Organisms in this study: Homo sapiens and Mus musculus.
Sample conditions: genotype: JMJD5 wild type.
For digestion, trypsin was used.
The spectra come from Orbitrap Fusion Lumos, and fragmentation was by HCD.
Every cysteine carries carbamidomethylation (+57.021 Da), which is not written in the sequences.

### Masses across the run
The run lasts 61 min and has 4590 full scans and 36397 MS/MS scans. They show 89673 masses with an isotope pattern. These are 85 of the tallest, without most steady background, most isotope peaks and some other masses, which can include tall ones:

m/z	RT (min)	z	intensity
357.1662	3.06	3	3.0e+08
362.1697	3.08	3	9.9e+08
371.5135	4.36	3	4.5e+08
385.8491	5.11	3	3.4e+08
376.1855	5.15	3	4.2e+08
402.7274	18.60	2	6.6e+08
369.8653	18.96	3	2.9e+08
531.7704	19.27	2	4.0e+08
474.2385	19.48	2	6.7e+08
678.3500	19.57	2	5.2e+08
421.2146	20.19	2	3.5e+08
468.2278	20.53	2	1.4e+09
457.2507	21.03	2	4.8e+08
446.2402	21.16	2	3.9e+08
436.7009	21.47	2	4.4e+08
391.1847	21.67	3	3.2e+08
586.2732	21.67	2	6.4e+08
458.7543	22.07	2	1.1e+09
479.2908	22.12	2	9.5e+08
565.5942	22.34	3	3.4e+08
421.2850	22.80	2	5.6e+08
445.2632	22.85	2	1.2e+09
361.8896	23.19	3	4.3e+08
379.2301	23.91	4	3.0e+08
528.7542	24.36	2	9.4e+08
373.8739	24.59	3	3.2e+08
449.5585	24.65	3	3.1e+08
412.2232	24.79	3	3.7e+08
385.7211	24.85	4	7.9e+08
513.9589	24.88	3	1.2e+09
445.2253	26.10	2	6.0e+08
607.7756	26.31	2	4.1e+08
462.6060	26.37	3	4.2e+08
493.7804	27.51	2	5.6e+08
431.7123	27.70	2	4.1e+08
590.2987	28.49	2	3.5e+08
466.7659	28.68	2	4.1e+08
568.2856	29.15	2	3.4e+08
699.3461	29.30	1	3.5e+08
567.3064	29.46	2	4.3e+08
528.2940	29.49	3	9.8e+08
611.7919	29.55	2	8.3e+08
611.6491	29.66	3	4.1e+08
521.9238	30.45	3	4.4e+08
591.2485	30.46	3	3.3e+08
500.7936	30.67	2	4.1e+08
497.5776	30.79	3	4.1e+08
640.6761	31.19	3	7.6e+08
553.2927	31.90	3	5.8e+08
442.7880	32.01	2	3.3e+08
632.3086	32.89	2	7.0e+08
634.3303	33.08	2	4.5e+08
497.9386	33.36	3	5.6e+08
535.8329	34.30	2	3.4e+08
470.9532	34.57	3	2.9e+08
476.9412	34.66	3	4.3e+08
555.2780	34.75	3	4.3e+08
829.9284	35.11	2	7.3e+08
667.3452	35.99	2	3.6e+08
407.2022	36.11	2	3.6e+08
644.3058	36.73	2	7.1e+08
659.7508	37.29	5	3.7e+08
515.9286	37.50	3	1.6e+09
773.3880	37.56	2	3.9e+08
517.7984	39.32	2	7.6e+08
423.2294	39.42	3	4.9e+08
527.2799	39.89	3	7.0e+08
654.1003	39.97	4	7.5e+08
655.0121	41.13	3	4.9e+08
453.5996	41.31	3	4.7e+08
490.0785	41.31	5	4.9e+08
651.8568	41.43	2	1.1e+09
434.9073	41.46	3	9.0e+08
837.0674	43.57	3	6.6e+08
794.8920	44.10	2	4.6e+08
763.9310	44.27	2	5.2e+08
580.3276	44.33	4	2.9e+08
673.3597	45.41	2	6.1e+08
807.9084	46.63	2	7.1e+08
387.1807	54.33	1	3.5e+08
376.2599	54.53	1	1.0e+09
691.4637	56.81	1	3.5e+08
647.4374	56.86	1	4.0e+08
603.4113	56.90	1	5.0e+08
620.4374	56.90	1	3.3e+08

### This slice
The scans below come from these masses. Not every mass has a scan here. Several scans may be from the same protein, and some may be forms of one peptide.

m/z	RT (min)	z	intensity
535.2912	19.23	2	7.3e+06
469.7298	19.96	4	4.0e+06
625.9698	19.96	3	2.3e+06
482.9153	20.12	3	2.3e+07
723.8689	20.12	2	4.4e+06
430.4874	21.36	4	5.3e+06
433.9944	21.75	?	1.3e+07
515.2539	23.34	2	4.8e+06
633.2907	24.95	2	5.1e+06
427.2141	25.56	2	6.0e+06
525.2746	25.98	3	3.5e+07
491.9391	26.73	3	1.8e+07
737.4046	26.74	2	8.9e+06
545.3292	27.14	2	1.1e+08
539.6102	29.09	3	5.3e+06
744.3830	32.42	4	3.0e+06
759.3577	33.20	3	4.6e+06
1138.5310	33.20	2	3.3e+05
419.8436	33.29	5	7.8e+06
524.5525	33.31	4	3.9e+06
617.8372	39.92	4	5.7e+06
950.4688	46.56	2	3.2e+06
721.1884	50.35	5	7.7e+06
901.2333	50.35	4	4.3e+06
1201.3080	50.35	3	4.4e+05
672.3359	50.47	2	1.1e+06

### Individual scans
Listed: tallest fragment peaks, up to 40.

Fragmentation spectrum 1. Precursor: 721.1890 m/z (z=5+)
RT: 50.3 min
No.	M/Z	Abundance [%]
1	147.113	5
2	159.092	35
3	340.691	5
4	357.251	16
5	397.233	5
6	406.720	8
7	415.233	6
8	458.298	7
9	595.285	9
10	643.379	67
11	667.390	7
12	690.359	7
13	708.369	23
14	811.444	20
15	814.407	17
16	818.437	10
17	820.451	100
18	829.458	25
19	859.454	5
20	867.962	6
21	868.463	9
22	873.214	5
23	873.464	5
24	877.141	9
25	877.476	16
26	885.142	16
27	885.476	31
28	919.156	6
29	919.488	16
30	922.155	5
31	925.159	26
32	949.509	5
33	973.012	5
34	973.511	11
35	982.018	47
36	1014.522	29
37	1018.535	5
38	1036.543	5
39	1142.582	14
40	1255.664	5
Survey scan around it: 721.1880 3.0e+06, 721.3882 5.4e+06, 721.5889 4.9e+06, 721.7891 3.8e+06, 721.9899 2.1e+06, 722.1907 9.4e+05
Peak annotations: 147.113 y1 +K, 357.251 y3 +PI, 458.298 y4 +T, 643.379 y6 +GQ, 829.458 y7 +W, 415.233 y7++, 973.511 y9 +SG, 820.451 y15++, 818.437 y22+++, 885.142 y24+++ +SI, 595.285 b5, 708.369 b6 +L, 949.509 b8 +LQ, 1036.543 b9 +S, 867.962 b15++, 982.018 b17++ +LD, 877.141 b23+++, 925.159 b25+++ +SG, 811.444 y7-H2O, 406.720 y7-NH3++, 868.463 y8-H2O, 690.359 b6-H2O, 1018.535 b9-H2O, 859.454 b15-NH3++, 973.012 b17-H2O++, 667.390 int(PRVLSN), 159.092 immonium W, 877.476 b23+++ isotope, 885.476 y24+++ isotope
Plausible peptides:
1. IDQHTLLQSIVNRTDLDPRVLSNSGWGQTPIK | 90%
Protein: Trinucleotide repeat-containing gene 6A protein (TNRC6A, Q8NDV7)

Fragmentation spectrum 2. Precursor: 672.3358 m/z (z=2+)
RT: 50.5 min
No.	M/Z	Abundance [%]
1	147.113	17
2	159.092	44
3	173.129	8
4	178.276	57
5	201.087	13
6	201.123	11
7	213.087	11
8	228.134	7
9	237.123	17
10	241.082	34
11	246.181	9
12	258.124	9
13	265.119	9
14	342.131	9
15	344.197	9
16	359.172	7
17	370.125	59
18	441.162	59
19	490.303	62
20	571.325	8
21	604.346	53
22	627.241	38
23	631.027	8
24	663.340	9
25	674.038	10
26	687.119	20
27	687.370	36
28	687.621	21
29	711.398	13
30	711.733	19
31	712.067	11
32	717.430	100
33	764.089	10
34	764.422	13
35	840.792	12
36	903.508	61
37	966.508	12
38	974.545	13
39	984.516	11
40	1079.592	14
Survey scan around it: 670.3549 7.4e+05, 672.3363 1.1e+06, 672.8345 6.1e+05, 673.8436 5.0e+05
Peak annotations: 147.113 y1 +K, 246.181 y2 +V, 490.303 y4 +PF, 604.346 y5 +N, 717.430 y6 +I, 903.508 y7 +W, 974.545 y8 +A, 241.082 b2 +[Gln->pyro-Glu]-QE, 370.125 b3 +E, 441.162 b4 +A, 627.241 b5 +W, 213.087 a2, 342.131 a3, 201.087 int(EA), 228.134 int(IN), 258.124 int(AW), 344.197 int(PFV), 359.172 int(NPF), 159.092 immonium W
Plausible peptides:
1. [Gln->pyro-Glu]-QEEAWINPFVK | 99%
Protein: Trinucleotide repeat-containing gene 6A protein (TNRC6A, Q8NDV7)

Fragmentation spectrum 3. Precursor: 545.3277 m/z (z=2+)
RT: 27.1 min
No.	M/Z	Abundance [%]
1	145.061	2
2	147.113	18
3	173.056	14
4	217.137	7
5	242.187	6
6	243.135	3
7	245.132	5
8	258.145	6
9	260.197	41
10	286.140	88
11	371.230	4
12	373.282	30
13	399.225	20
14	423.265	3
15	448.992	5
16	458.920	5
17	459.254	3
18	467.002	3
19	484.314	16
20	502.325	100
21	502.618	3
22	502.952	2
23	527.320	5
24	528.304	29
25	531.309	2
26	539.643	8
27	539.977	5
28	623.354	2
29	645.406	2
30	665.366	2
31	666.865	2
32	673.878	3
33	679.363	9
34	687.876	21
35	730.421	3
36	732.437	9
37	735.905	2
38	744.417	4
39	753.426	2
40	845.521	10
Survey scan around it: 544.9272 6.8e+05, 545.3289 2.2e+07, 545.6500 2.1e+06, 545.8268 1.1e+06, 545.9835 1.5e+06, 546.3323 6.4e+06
Peak annotations: 147.113 y1 +K, 260.197 y2 +I, 645.406 y6, 732.437 y7 +S, 845.521 y8 +L, 423.265 y8++, 245.132 b2 +ML, 242.187 y2-H2O, 217.137 a2
Plausible peptides:
1. MLLSAGRTIK | 99%
Protein: WD repeat-containing protein 43 (WDR43, Q15061)

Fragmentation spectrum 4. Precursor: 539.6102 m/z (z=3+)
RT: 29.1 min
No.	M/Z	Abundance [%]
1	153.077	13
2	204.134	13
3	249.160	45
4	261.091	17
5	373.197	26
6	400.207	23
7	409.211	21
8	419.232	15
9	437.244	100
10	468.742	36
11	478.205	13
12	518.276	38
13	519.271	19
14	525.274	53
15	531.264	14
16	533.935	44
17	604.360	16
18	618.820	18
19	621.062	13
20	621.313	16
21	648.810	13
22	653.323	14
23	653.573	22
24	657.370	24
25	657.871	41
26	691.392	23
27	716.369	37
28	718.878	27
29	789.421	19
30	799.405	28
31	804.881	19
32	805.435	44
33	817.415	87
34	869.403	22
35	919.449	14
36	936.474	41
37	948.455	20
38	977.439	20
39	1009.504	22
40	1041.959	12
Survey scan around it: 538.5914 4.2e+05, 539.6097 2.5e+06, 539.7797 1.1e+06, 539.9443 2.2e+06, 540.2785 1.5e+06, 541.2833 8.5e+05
Peak annotations: 204.134 y2 +GK, 419.232 y7++, 1009.504 y9 +GD, 618.820 y11++ +NI, 718.878 y13++ +SL, 657.370 y6-NH3, 478.205 b4-NH3, 648.810 b11-H2O++, 153.077 a1, 533.935 p-NH3+++
Plausible peptides:
1. [Carbamyl]-HSLNIGDYNRTVGK | 40%
Protein: Trinucleotide repeat-containing gene 6A protein (TNRC6A, Q8NDV7), if the peptide is right

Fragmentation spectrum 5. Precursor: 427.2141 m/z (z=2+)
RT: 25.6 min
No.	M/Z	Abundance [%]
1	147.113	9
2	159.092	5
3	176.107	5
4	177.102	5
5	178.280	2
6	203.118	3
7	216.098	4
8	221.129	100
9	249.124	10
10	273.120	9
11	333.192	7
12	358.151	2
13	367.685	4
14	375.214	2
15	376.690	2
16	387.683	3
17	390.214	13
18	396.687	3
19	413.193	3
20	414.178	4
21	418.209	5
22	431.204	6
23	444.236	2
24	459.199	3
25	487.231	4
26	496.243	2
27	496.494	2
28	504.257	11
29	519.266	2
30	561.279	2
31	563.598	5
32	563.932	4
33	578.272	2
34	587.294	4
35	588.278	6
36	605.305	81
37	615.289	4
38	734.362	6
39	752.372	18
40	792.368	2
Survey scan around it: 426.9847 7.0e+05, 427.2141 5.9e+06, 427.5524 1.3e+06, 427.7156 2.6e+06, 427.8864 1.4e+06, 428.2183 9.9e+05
Peak annotations: 147.113 y1 +K, 333.192 y2 +W, 390.214 y3 +G, 504.257 y4 +N, 605.305 y5 +T, 752.372 y6 +F, 376.690 y6++, 249.124 b2 +TF, 487.231 y4-NH3, 587.294 y5-H2O, 588.278 y5-NH3, 734.362 y6-H2O, 367.685 y6-H2O++, 221.129 a2, 418.209 p-H2O++, 216.098 int(TN), 273.120 int(TNG), 358.151 int(NGW), 459.199 int(TNGW), 159.092 immonium W
Plausible peptides:
1. TFTNGWK | 99%
Protein: Trinucleotide repeat-containing gene 6A protein (TNRC6A, Q8NDV7)

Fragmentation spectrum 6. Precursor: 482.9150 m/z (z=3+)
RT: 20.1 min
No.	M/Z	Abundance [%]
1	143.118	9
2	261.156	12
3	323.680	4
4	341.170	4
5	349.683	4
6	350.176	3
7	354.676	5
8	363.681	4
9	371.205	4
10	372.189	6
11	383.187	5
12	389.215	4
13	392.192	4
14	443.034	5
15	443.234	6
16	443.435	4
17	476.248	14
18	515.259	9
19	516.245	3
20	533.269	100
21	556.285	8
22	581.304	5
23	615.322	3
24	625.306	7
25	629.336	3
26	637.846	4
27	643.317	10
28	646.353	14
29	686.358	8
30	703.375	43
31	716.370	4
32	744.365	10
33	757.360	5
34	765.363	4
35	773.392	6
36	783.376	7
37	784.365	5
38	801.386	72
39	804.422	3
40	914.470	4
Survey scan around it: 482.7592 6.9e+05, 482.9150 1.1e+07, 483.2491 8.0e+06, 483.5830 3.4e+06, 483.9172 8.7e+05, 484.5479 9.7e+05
Peak annotations: 261.156 y2 +NK, 389.215 y3 +Q, 476.248 y4 +S, 533.269 y5 +G, 646.353 y6 +L, 323.680 y6++, 703.375 y7 +G, 804.422 y8 +T, 581.304 y11++ +RNS, 637.846 y12++ +L, 556.285 b5, 643.317 b6 +S, 744.365 b7 +T, 801.386 b8 +G, 914.470 b9 +L, 371.205 y3-H2O, 372.189 y3-NH3, 515.259 y5-H2O, 516.245 y5-NH3, 625.306 b6-H2O, 363.681 b7-H2O++, 783.376 b8-H2O, 784.365 b8-NH3, 392.192 b8-H2O++, 615.322 a6, 716.370 a7, 773.392 a8
Plausible peptides:
1. DGLRNSTGLGSQNK | 99%
Protein: Trinucleotide repeat-containing gene 6A protein (TNRC6A, Q8NDV7)

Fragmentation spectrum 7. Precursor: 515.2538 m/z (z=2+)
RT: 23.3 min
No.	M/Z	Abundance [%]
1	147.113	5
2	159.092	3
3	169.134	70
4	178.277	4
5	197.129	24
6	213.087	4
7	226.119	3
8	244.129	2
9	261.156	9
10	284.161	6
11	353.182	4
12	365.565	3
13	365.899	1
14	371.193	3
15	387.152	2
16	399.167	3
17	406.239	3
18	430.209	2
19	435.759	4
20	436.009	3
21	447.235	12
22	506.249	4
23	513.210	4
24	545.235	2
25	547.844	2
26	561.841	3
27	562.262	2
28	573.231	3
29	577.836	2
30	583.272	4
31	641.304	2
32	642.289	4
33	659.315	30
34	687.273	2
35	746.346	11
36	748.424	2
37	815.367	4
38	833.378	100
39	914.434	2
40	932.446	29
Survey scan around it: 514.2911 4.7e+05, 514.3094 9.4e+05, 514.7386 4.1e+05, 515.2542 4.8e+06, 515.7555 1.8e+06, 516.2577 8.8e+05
Peak annotations: 147.113 y1 +K, 261.156 y2 +N, 447.235 y3 +W, 562.262 y4 +D, 659.315 y5 +P, 746.346 y6 +S, 833.378 y7 +S, 932.446 y8 +V, 197.129 b2 +PV, 284.161 b3 +S, 371.193 b4 +S, 583.272 b6 +PD, 244.129 y2-NH3, 430.209 y3-NH3, 545.235 y4-NH3, 641.304 y5-H2O, 642.289 y5-NH3, 815.367 y7-H2O, 914.434 y8-H2O, 353.182 b4-H2O, 169.134 a2, 506.249 p-H2O++, 213.087 int(PD), 387.152 int(SSPD), 399.167 int(PDW), 513.210 int(PDWN), 159.092 immonium W
Plausible peptides:
1. PVSSPDWNK | 99%
Protein: Trinucleotide repeat-containing gene 6A protein (TNRC6A, Q8NDV7)

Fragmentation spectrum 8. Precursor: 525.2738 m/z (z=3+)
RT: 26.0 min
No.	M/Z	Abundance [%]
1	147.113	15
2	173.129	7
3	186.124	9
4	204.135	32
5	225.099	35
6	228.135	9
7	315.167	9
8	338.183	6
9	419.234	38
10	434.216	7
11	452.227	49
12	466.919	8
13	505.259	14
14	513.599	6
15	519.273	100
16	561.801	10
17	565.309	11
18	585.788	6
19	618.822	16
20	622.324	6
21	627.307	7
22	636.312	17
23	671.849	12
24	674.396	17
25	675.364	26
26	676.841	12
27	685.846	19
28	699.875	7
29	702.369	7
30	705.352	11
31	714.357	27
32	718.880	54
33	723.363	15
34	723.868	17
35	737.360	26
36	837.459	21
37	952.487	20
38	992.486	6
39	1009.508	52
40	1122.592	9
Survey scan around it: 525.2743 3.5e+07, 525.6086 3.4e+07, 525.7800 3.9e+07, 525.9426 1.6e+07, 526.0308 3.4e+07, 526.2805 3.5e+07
Peak annotations: 147.113 y1 +K, 204.135 y2 +G, 674.396 y6, 837.459 y7 +Y, 419.234 y7++, 952.487 y8 +D, 1009.508 y9 +G, 505.259 y9++, 1122.592 y10 +I, 561.801 y10++, 618.822 y11++ +N, 675.364 y12++ +L, 718.880 y13++ +S, 225.099 b2 +HS, 338.183 b3 +L, 452.227 b4 +N, 565.309 b5 +I, 737.360 b7 +GD, 585.788 b10++ +YNR, 636.312 b11++ +T, 685.846 b12++ +V, 714.357 b13++ +G, 186.124 y2-H2O, 992.486 y9-NH3, 434.216 b4-H2O, 627.307 b11-H2O++, 676.841 b12-H2O++, 705.352 b13-H2O++, 519.273 p-H2O+++, 228.135 int(LN), 315.167 int(SLN)
Plausible peptides:
1. HSLNIGDYNRTVGK | 99%
Protein: Trinucleotide repeat-containing gene 6A protein (TNRC6A, Q8NDV7)

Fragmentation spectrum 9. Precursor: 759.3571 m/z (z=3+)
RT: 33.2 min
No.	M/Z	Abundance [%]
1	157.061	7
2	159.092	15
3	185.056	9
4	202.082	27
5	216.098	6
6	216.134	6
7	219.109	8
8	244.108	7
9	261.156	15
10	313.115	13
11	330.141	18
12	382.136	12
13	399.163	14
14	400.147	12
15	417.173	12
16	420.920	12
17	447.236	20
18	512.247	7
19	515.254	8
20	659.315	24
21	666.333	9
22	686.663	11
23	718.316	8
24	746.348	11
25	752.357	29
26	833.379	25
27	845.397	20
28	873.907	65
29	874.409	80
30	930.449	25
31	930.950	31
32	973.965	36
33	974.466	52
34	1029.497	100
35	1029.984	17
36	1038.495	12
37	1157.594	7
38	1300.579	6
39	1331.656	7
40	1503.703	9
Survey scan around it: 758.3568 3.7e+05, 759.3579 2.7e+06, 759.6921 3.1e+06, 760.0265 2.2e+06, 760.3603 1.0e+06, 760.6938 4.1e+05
Relative to scan 7, the neutral mass is about 1246.56 Da heavier. Recurring here: scan 7's y2, y3, y5, y6 and y7.
Peak annotations: 261.156 y2 +NK, 447.236 y3 +W, 659.315 y5 +PD, 746.348 y6 +S, 833.379 y7 +S, 1029.497 y9 +PV, 515.254 y9++, 1157.594 y10 +K, 1331.656 y12 +SS, 666.333 y12++, 1503.703 y14 +GD, 752.357 y14++, 845.397 y15++ +W, 873.907 y16++ +G, 930.449 y17++ +L, 973.965 y18++ +S, 202.082 b2 +SN, 330.141 b3 +Q, 417.173 b4 +S, 185.056 b2-NH3, 313.115 b3-NH3, 399.163 b4-H2O, 400.147 b4-NH3, 512.247 b5-H2O, 216.098 int(QS), 216.134 int(SK), 244.108 int(GW), 159.092 immonium W, 874.409 y16++ isotope, 930.950 y17++ isotope, 974.466 y18++ isotope
Plausible peptides:
1. SNQSLGWGDSSKPVSSPDWNK | 99%
Protein: Trinucleotide repeat-containing gene 6A protein (TNRC6A, Q8NDV7)

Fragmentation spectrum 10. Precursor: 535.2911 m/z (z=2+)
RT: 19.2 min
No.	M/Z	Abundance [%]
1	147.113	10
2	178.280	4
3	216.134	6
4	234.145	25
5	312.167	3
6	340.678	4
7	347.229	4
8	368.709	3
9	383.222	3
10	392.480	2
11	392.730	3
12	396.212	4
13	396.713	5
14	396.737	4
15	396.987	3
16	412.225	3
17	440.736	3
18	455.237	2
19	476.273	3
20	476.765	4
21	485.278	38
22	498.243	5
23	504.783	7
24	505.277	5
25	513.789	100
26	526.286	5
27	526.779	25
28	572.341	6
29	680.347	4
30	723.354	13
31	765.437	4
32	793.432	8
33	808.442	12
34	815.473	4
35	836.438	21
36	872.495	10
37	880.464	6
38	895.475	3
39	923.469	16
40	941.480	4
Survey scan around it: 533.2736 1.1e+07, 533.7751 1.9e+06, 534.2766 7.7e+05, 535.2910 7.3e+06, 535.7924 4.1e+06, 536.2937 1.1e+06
Peak annotations: 147.113 y1 +K, 234.145 y2 +S, 347.229 y3 +I, 572.341 y5 +PQ, 815.473 y7 +SR, 872.495 y8 +G, 485.278 y9++ +P, 498.243 b5, 723.354 b7 +PQ, 836.438 b8 +I, 923.469 b9 +S, 216.134 y2-H2O, 476.273 y9-H2O++, 476.765 y9-NH3++, 808.442 a8, 895.475 a9, 526.286 p-H2O++, 526.779 p-NH3++
Plausible peptides:
1. [Carbamyl]-GPGSRPQISK | 90%
Protein: Trinucleotide repeat-containing gene 6A protein (TNRC6A, Q8NDV7)

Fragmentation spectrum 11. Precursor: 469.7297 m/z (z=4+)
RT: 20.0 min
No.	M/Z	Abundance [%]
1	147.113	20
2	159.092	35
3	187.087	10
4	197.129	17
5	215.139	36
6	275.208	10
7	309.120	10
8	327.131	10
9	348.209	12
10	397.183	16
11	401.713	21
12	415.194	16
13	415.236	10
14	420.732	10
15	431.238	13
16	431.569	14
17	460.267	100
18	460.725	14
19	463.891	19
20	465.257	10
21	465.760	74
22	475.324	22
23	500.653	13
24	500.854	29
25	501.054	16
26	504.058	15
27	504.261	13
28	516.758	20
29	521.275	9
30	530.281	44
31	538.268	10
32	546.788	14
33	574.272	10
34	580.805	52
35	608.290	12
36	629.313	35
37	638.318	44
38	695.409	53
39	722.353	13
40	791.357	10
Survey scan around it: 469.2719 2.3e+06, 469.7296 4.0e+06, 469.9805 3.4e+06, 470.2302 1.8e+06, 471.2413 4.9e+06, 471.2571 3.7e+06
Peak annotations: 147.113 y1 +K, 415.236 y7++, 465.760 y8++ +T, 530.281 y9++ +E, 580.805 y10++ +T, 638.318 y11++ +D, 415.194 b4, 521.275 y9-H2O++, 629.313 y11-H2O++, 722.353 y12-H2O++, 327.131 b3-NH3, 397.183 b4-H2O, 159.092 immonium W
Plausible peptides:
1. QNTAWDTETSPRGERK | 90%
Protein: Trinucleotide repeat-containing gene 6A protein (TNRC6A, Q8NDV7)

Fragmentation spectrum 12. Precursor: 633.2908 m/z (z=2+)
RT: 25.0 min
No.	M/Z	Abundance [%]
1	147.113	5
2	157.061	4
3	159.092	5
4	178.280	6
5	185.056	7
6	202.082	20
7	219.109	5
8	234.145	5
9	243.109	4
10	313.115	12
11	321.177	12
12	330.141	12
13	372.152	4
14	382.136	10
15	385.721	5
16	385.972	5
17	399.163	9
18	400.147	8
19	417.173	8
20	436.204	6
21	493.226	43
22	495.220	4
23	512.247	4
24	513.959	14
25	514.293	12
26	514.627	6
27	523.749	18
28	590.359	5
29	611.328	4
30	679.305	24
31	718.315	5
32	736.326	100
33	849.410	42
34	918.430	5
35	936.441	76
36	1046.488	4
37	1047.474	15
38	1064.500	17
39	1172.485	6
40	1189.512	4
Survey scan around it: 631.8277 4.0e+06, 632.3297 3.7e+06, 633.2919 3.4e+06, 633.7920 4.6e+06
Compared with scan 9, this peptide measures about 1010.48 Da lighter. Recurring here: scan 9's b2, b3 and b4. Shifted by that mass: scan 9's y10 to 147.113 (y1 here), y12 to 321.177 (y3 here), y14 to 493.226 (y5 here).
Peak annotations: 147.113 y1 +K, 234.145 y2 +S, 321.177 y3 +S, 436.204 y4 +D, 493.226 y5 +G, 679.305 y6 +W, 736.326 y7 +G, 849.410 y8 +L, 936.441 y9 +S, 1064.500 y10 +Q, 202.082 b2 +SN, 330.141 b3 +Q, 417.173 b4 +S, 718.315 y7-H2O, 918.430 y9-H2O, 1046.488 y10-H2O, 1047.474 y10-NH3, 523.749 y10-H2O++, 185.056 b2-NH3, 313.115 b3-NH3, 399.163 b4-H2O, 400.147 b4-NH3, 512.247 b5-H2O, 243.109 int(NQ), 159.092 immonium W
Plausible peptides:
1. SNQSLGWGDSSK | 99%
Protein: Trinucleotide repeat-containing gene 6A protein (TNRC6A, Q8NDV7)

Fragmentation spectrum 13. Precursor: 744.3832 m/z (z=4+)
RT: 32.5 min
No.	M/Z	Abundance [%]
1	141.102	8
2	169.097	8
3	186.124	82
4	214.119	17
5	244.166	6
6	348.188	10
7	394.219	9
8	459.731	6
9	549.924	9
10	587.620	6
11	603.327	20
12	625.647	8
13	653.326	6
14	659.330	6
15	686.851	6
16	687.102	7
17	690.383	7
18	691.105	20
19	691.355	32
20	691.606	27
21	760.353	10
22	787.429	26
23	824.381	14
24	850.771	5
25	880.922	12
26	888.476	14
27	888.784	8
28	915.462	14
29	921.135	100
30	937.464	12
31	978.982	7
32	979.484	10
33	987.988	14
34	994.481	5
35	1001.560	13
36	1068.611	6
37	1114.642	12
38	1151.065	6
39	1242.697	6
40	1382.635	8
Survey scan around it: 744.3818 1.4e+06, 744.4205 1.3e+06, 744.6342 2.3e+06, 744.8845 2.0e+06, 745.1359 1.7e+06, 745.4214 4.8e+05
Peak annotations: 348.188 y3 +SNK, 690.383 y7, 787.429 y8 +P, 394.219 y8++, 888.476 y9 +T, 1001.560 y10 +L, 1114.642 y11 +L, 1242.697 y12 +Q, 850.771 y24+++, 888.784 y25+++ +N, 921.135 y26+++ +P, 691.105 y26++++, 214.119 b2 +NV, 186.124 a2, 141.102 int(PA-CO), 169.097 int(PA), 691.355 y26++++ isotope, 691.606 y26++++ 2nd isotope
Plausible peptides:
1. NVPNGNSRSDQQAQVHQLLTPASAISNK | 90%
Protein: Trinucleotide repeat-containing gene 6A protein (TNRC6A, Q8NDV7)

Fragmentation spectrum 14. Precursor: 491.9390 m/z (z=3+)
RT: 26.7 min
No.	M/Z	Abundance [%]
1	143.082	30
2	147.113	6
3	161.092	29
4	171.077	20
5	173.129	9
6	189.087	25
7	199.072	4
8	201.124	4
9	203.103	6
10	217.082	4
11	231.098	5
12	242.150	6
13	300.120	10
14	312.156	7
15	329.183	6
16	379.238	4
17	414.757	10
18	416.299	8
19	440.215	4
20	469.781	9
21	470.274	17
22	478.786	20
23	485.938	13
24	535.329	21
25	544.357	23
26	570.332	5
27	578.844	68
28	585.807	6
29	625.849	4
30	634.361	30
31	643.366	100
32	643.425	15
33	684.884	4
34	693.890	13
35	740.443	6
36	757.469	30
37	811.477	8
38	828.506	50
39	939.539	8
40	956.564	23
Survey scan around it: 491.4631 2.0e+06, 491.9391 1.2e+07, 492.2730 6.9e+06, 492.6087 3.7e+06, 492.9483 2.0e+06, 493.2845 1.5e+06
Peak annotations: 147.113 y1 +K, 416.299 y3 +RL, 544.357 y4 +Q, 643.425 y5 +V, 757.469 y6 +N, 379.238 y6++, 828.506 y7 +A, 414.757 y7++, 956.564 y8 +Q, 478.786 y8++, 535.329 y9++ +L, 578.844 y10++ +S, 643.366 y11++ +E, 693.890 y12++ +T, 189.087 b2 +ST, 740.443 y6-NH3, 811.477 y7-NH3, 939.539 y8-NH3, 470.274 y8-NH3++, 570.332 y10-NH3++, 634.361 y11-H2O++, 684.884 y12-H2O++, 171.077 b2-H2O, 300.120 b3-H2O, 161.092 a2, 485.938 p-H2O+++, 173.129 int(SL-CO), 199.072 int(ES-H2O), 201.124 int(SL), 203.103 int(TE-CO), 217.082 int(ES), 231.098 int(TE), 242.150 int(LQ), 329.183 int(SLQ)
Plausible peptides:
1. STESLQANVQRLK | 99%
Protein: Large ribosomal subunit protein eL13 (RPL13, P26373)

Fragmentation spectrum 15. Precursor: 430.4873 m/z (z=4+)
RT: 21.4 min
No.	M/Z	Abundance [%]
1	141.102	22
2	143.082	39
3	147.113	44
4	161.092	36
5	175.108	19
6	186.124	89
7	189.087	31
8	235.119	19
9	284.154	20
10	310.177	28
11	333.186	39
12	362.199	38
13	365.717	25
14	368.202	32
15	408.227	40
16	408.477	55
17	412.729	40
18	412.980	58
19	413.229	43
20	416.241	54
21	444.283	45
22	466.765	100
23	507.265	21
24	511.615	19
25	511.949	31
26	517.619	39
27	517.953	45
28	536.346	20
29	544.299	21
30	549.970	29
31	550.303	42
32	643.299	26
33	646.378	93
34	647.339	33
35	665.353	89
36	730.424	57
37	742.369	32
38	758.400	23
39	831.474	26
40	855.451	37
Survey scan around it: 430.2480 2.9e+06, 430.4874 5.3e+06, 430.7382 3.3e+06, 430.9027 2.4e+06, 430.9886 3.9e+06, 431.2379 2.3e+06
Peak annotations: 147.113 y1 +K, 665.353 y5, 517.619 y13+++, 549.970 y14+++ +P, 412.729 y14++++, 413.229 y3-H2O, 141.102 a2, 412.980 y14++++ isotope, 517.953 y13+++ isotope, 550.303 y14+++ isotope
Plausible peptides:
1. APSRNGMVLKPHFHK | 90%
Protein: Large ribosomal subunit protein eL13 (RPL13, P26373)

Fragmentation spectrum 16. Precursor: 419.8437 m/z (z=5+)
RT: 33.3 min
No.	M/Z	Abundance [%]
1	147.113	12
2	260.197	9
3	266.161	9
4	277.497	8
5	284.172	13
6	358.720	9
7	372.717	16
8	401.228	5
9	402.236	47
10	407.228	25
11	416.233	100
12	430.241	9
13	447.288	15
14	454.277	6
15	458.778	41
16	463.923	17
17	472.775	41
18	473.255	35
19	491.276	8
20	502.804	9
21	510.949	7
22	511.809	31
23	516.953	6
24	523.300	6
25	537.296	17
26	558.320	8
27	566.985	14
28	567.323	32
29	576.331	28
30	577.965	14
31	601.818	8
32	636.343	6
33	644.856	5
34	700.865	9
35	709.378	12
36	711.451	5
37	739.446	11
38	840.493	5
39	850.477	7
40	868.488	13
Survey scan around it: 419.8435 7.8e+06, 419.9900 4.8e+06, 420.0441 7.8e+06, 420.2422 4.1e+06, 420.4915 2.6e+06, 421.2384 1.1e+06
Peak annotations: 147.113 y1 +K, 284.172 y2 +H, 454.277 y4 +GI, 447.288 y8++, 511.809 y9++ +E, 576.331 y10++ +E, 372.717 b7++, 416.233 b8++ +S, 472.775 b9++ +L, 537.296 b10++ +E, 601.818 b11++ +E, 491.276 b13+++ +LR, 566.985 b16+++ +VAG, 266.161 y2-H2O, 502.804 y9-H2O++, 567.323 y10-H2O++, 407.228 b8-H2O++
Plausible peptides:
1. VRAGRGFSLEELRVAGIHK | 99%
Protein: Large ribosomal subunit protein eL13 (RPL13, P26373)

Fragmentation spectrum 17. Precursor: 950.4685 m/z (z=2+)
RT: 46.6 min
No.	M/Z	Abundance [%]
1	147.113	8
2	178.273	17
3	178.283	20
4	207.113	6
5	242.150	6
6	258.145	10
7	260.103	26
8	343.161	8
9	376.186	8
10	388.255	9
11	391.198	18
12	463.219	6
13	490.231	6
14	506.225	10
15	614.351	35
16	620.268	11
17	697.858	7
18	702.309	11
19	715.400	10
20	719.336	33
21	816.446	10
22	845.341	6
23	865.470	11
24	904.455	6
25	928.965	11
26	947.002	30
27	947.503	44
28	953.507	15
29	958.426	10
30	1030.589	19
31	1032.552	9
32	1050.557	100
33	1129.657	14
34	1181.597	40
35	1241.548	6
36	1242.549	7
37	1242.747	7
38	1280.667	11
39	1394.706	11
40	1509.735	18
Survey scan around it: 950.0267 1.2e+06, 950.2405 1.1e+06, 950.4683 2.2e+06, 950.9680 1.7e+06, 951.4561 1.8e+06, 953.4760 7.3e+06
Peak annotations: 147.113 y1 +K, 388.255 y3 +LQ, 614.351 y5 +PE, 715.400 y6 +T, 816.446 y7 +T, 953.507 y8 +H, 1050.557 y9 +P, 1181.597 y10 +M, 1280.667 y11 +V, 1394.706 y12 +N, 697.858 y12++, 1509.735 y13 +D, 391.198 b3 +[Carbamyl]-SFL, 506.225 b4 +D, 620.268 b5 +N, 719.336 b6 +V, 258.145 y2-NH3, 1032.552 y9-H2O, 260.103 b2-H2O, 702.309 b6-NH3, 242.150 int(LQ), 343.161 int(LDN), 376.186 int(FLD), 490.231 int(FLDN)
Plausible peptides:
1. [Carbamyl]-SFLDNVMPHTTPELQK | 90%
Protein: Trinucleotide repeat-containing gene 6A protein (TNRC6A, Q8NDV7)

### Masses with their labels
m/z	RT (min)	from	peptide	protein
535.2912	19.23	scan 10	[Carbamyl]-GPGSRPQISK	TNRC6A
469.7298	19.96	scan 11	QNTAWDTETSPRGERK	TNRC6A
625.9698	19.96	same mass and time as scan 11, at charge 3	QNTAWDTETSPRGERK	TNRC6A
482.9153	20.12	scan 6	DGLRNSTGLGSQNK	TNRC6A
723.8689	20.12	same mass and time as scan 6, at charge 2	DGLRNSTGLGSQNK	TNRC6A
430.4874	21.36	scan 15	APSRNGMVLKPHFHK	RPL13
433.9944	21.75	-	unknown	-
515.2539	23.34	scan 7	PVSSPDWNK	TNRC6A
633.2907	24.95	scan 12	SNQSLGWGDSSK	TNRC6A
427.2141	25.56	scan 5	TFTNGWK	TNRC6A
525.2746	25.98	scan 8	HSLNIGDYNRTVGK	TNRC6A
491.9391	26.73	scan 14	STESLQANVQRLK	RPL13
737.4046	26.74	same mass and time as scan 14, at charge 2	STESLQANVQRLK	RPL13
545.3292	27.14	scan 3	MLLSAGRTIK	WDR43
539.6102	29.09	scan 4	[Carbamyl]-HSLNIGDYNRTVGK (only a guess)	TNRC6A, if the peptide is right
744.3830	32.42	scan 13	NVPNGNSRSDQQAQVHQLLTPASAISNK	TNRC6A
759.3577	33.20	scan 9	SNQSLGWGDSSKPVSSPDWNK	TNRC6A
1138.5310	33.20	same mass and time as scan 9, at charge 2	SNQSLGWGDSSKPVSSPDWNK	TNRC6A
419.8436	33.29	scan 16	VRAGRGFSLEELRVAGIHK	RPL13
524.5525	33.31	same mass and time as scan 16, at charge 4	VRAGRGFSLEELRVAGIHK	RPL13
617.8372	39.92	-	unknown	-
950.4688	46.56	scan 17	[Carbamyl]-SFLDNVMPHTTPELQK	TNRC6A
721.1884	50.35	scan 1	IDQHTLLQSIVNRTDLDPRVLSNSGWGQTPIK	TNRC6A
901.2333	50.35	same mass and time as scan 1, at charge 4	IDQHTLLQSIVNRTDLDPRVLSNSGWGQTPIK	TNRC6A
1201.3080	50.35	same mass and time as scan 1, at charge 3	IDQHTLLQSIVNRTDLDPRVLSNSGWGQTPIK	TNRC6A
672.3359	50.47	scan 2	[Gln->pyro-Glu]-QEEAWINPFVK	TNRC6A

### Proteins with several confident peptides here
- Scans 1, 2, 5, 6, 7, 8, 9, 10, 11, 12, 13 and 17: 12 peptides of Trinucleotide repeat-containing gene 6A protein (TNRC6A, Q8NDV7). These scans cover residues 281-294, 636-642, 698-745, 928-948, 1025-1052, 1196-1206, 1244-1267 and 1485-1500 of its 1962 residues. Scan 4 may belong here too.
- Scans 14, 15 and 16: 3 peptides of Large ribosomal subunit protein eL13 (RPL13, P26373). These scans cover residues 2-16, 70-88 and 106-118 of its 211 residues.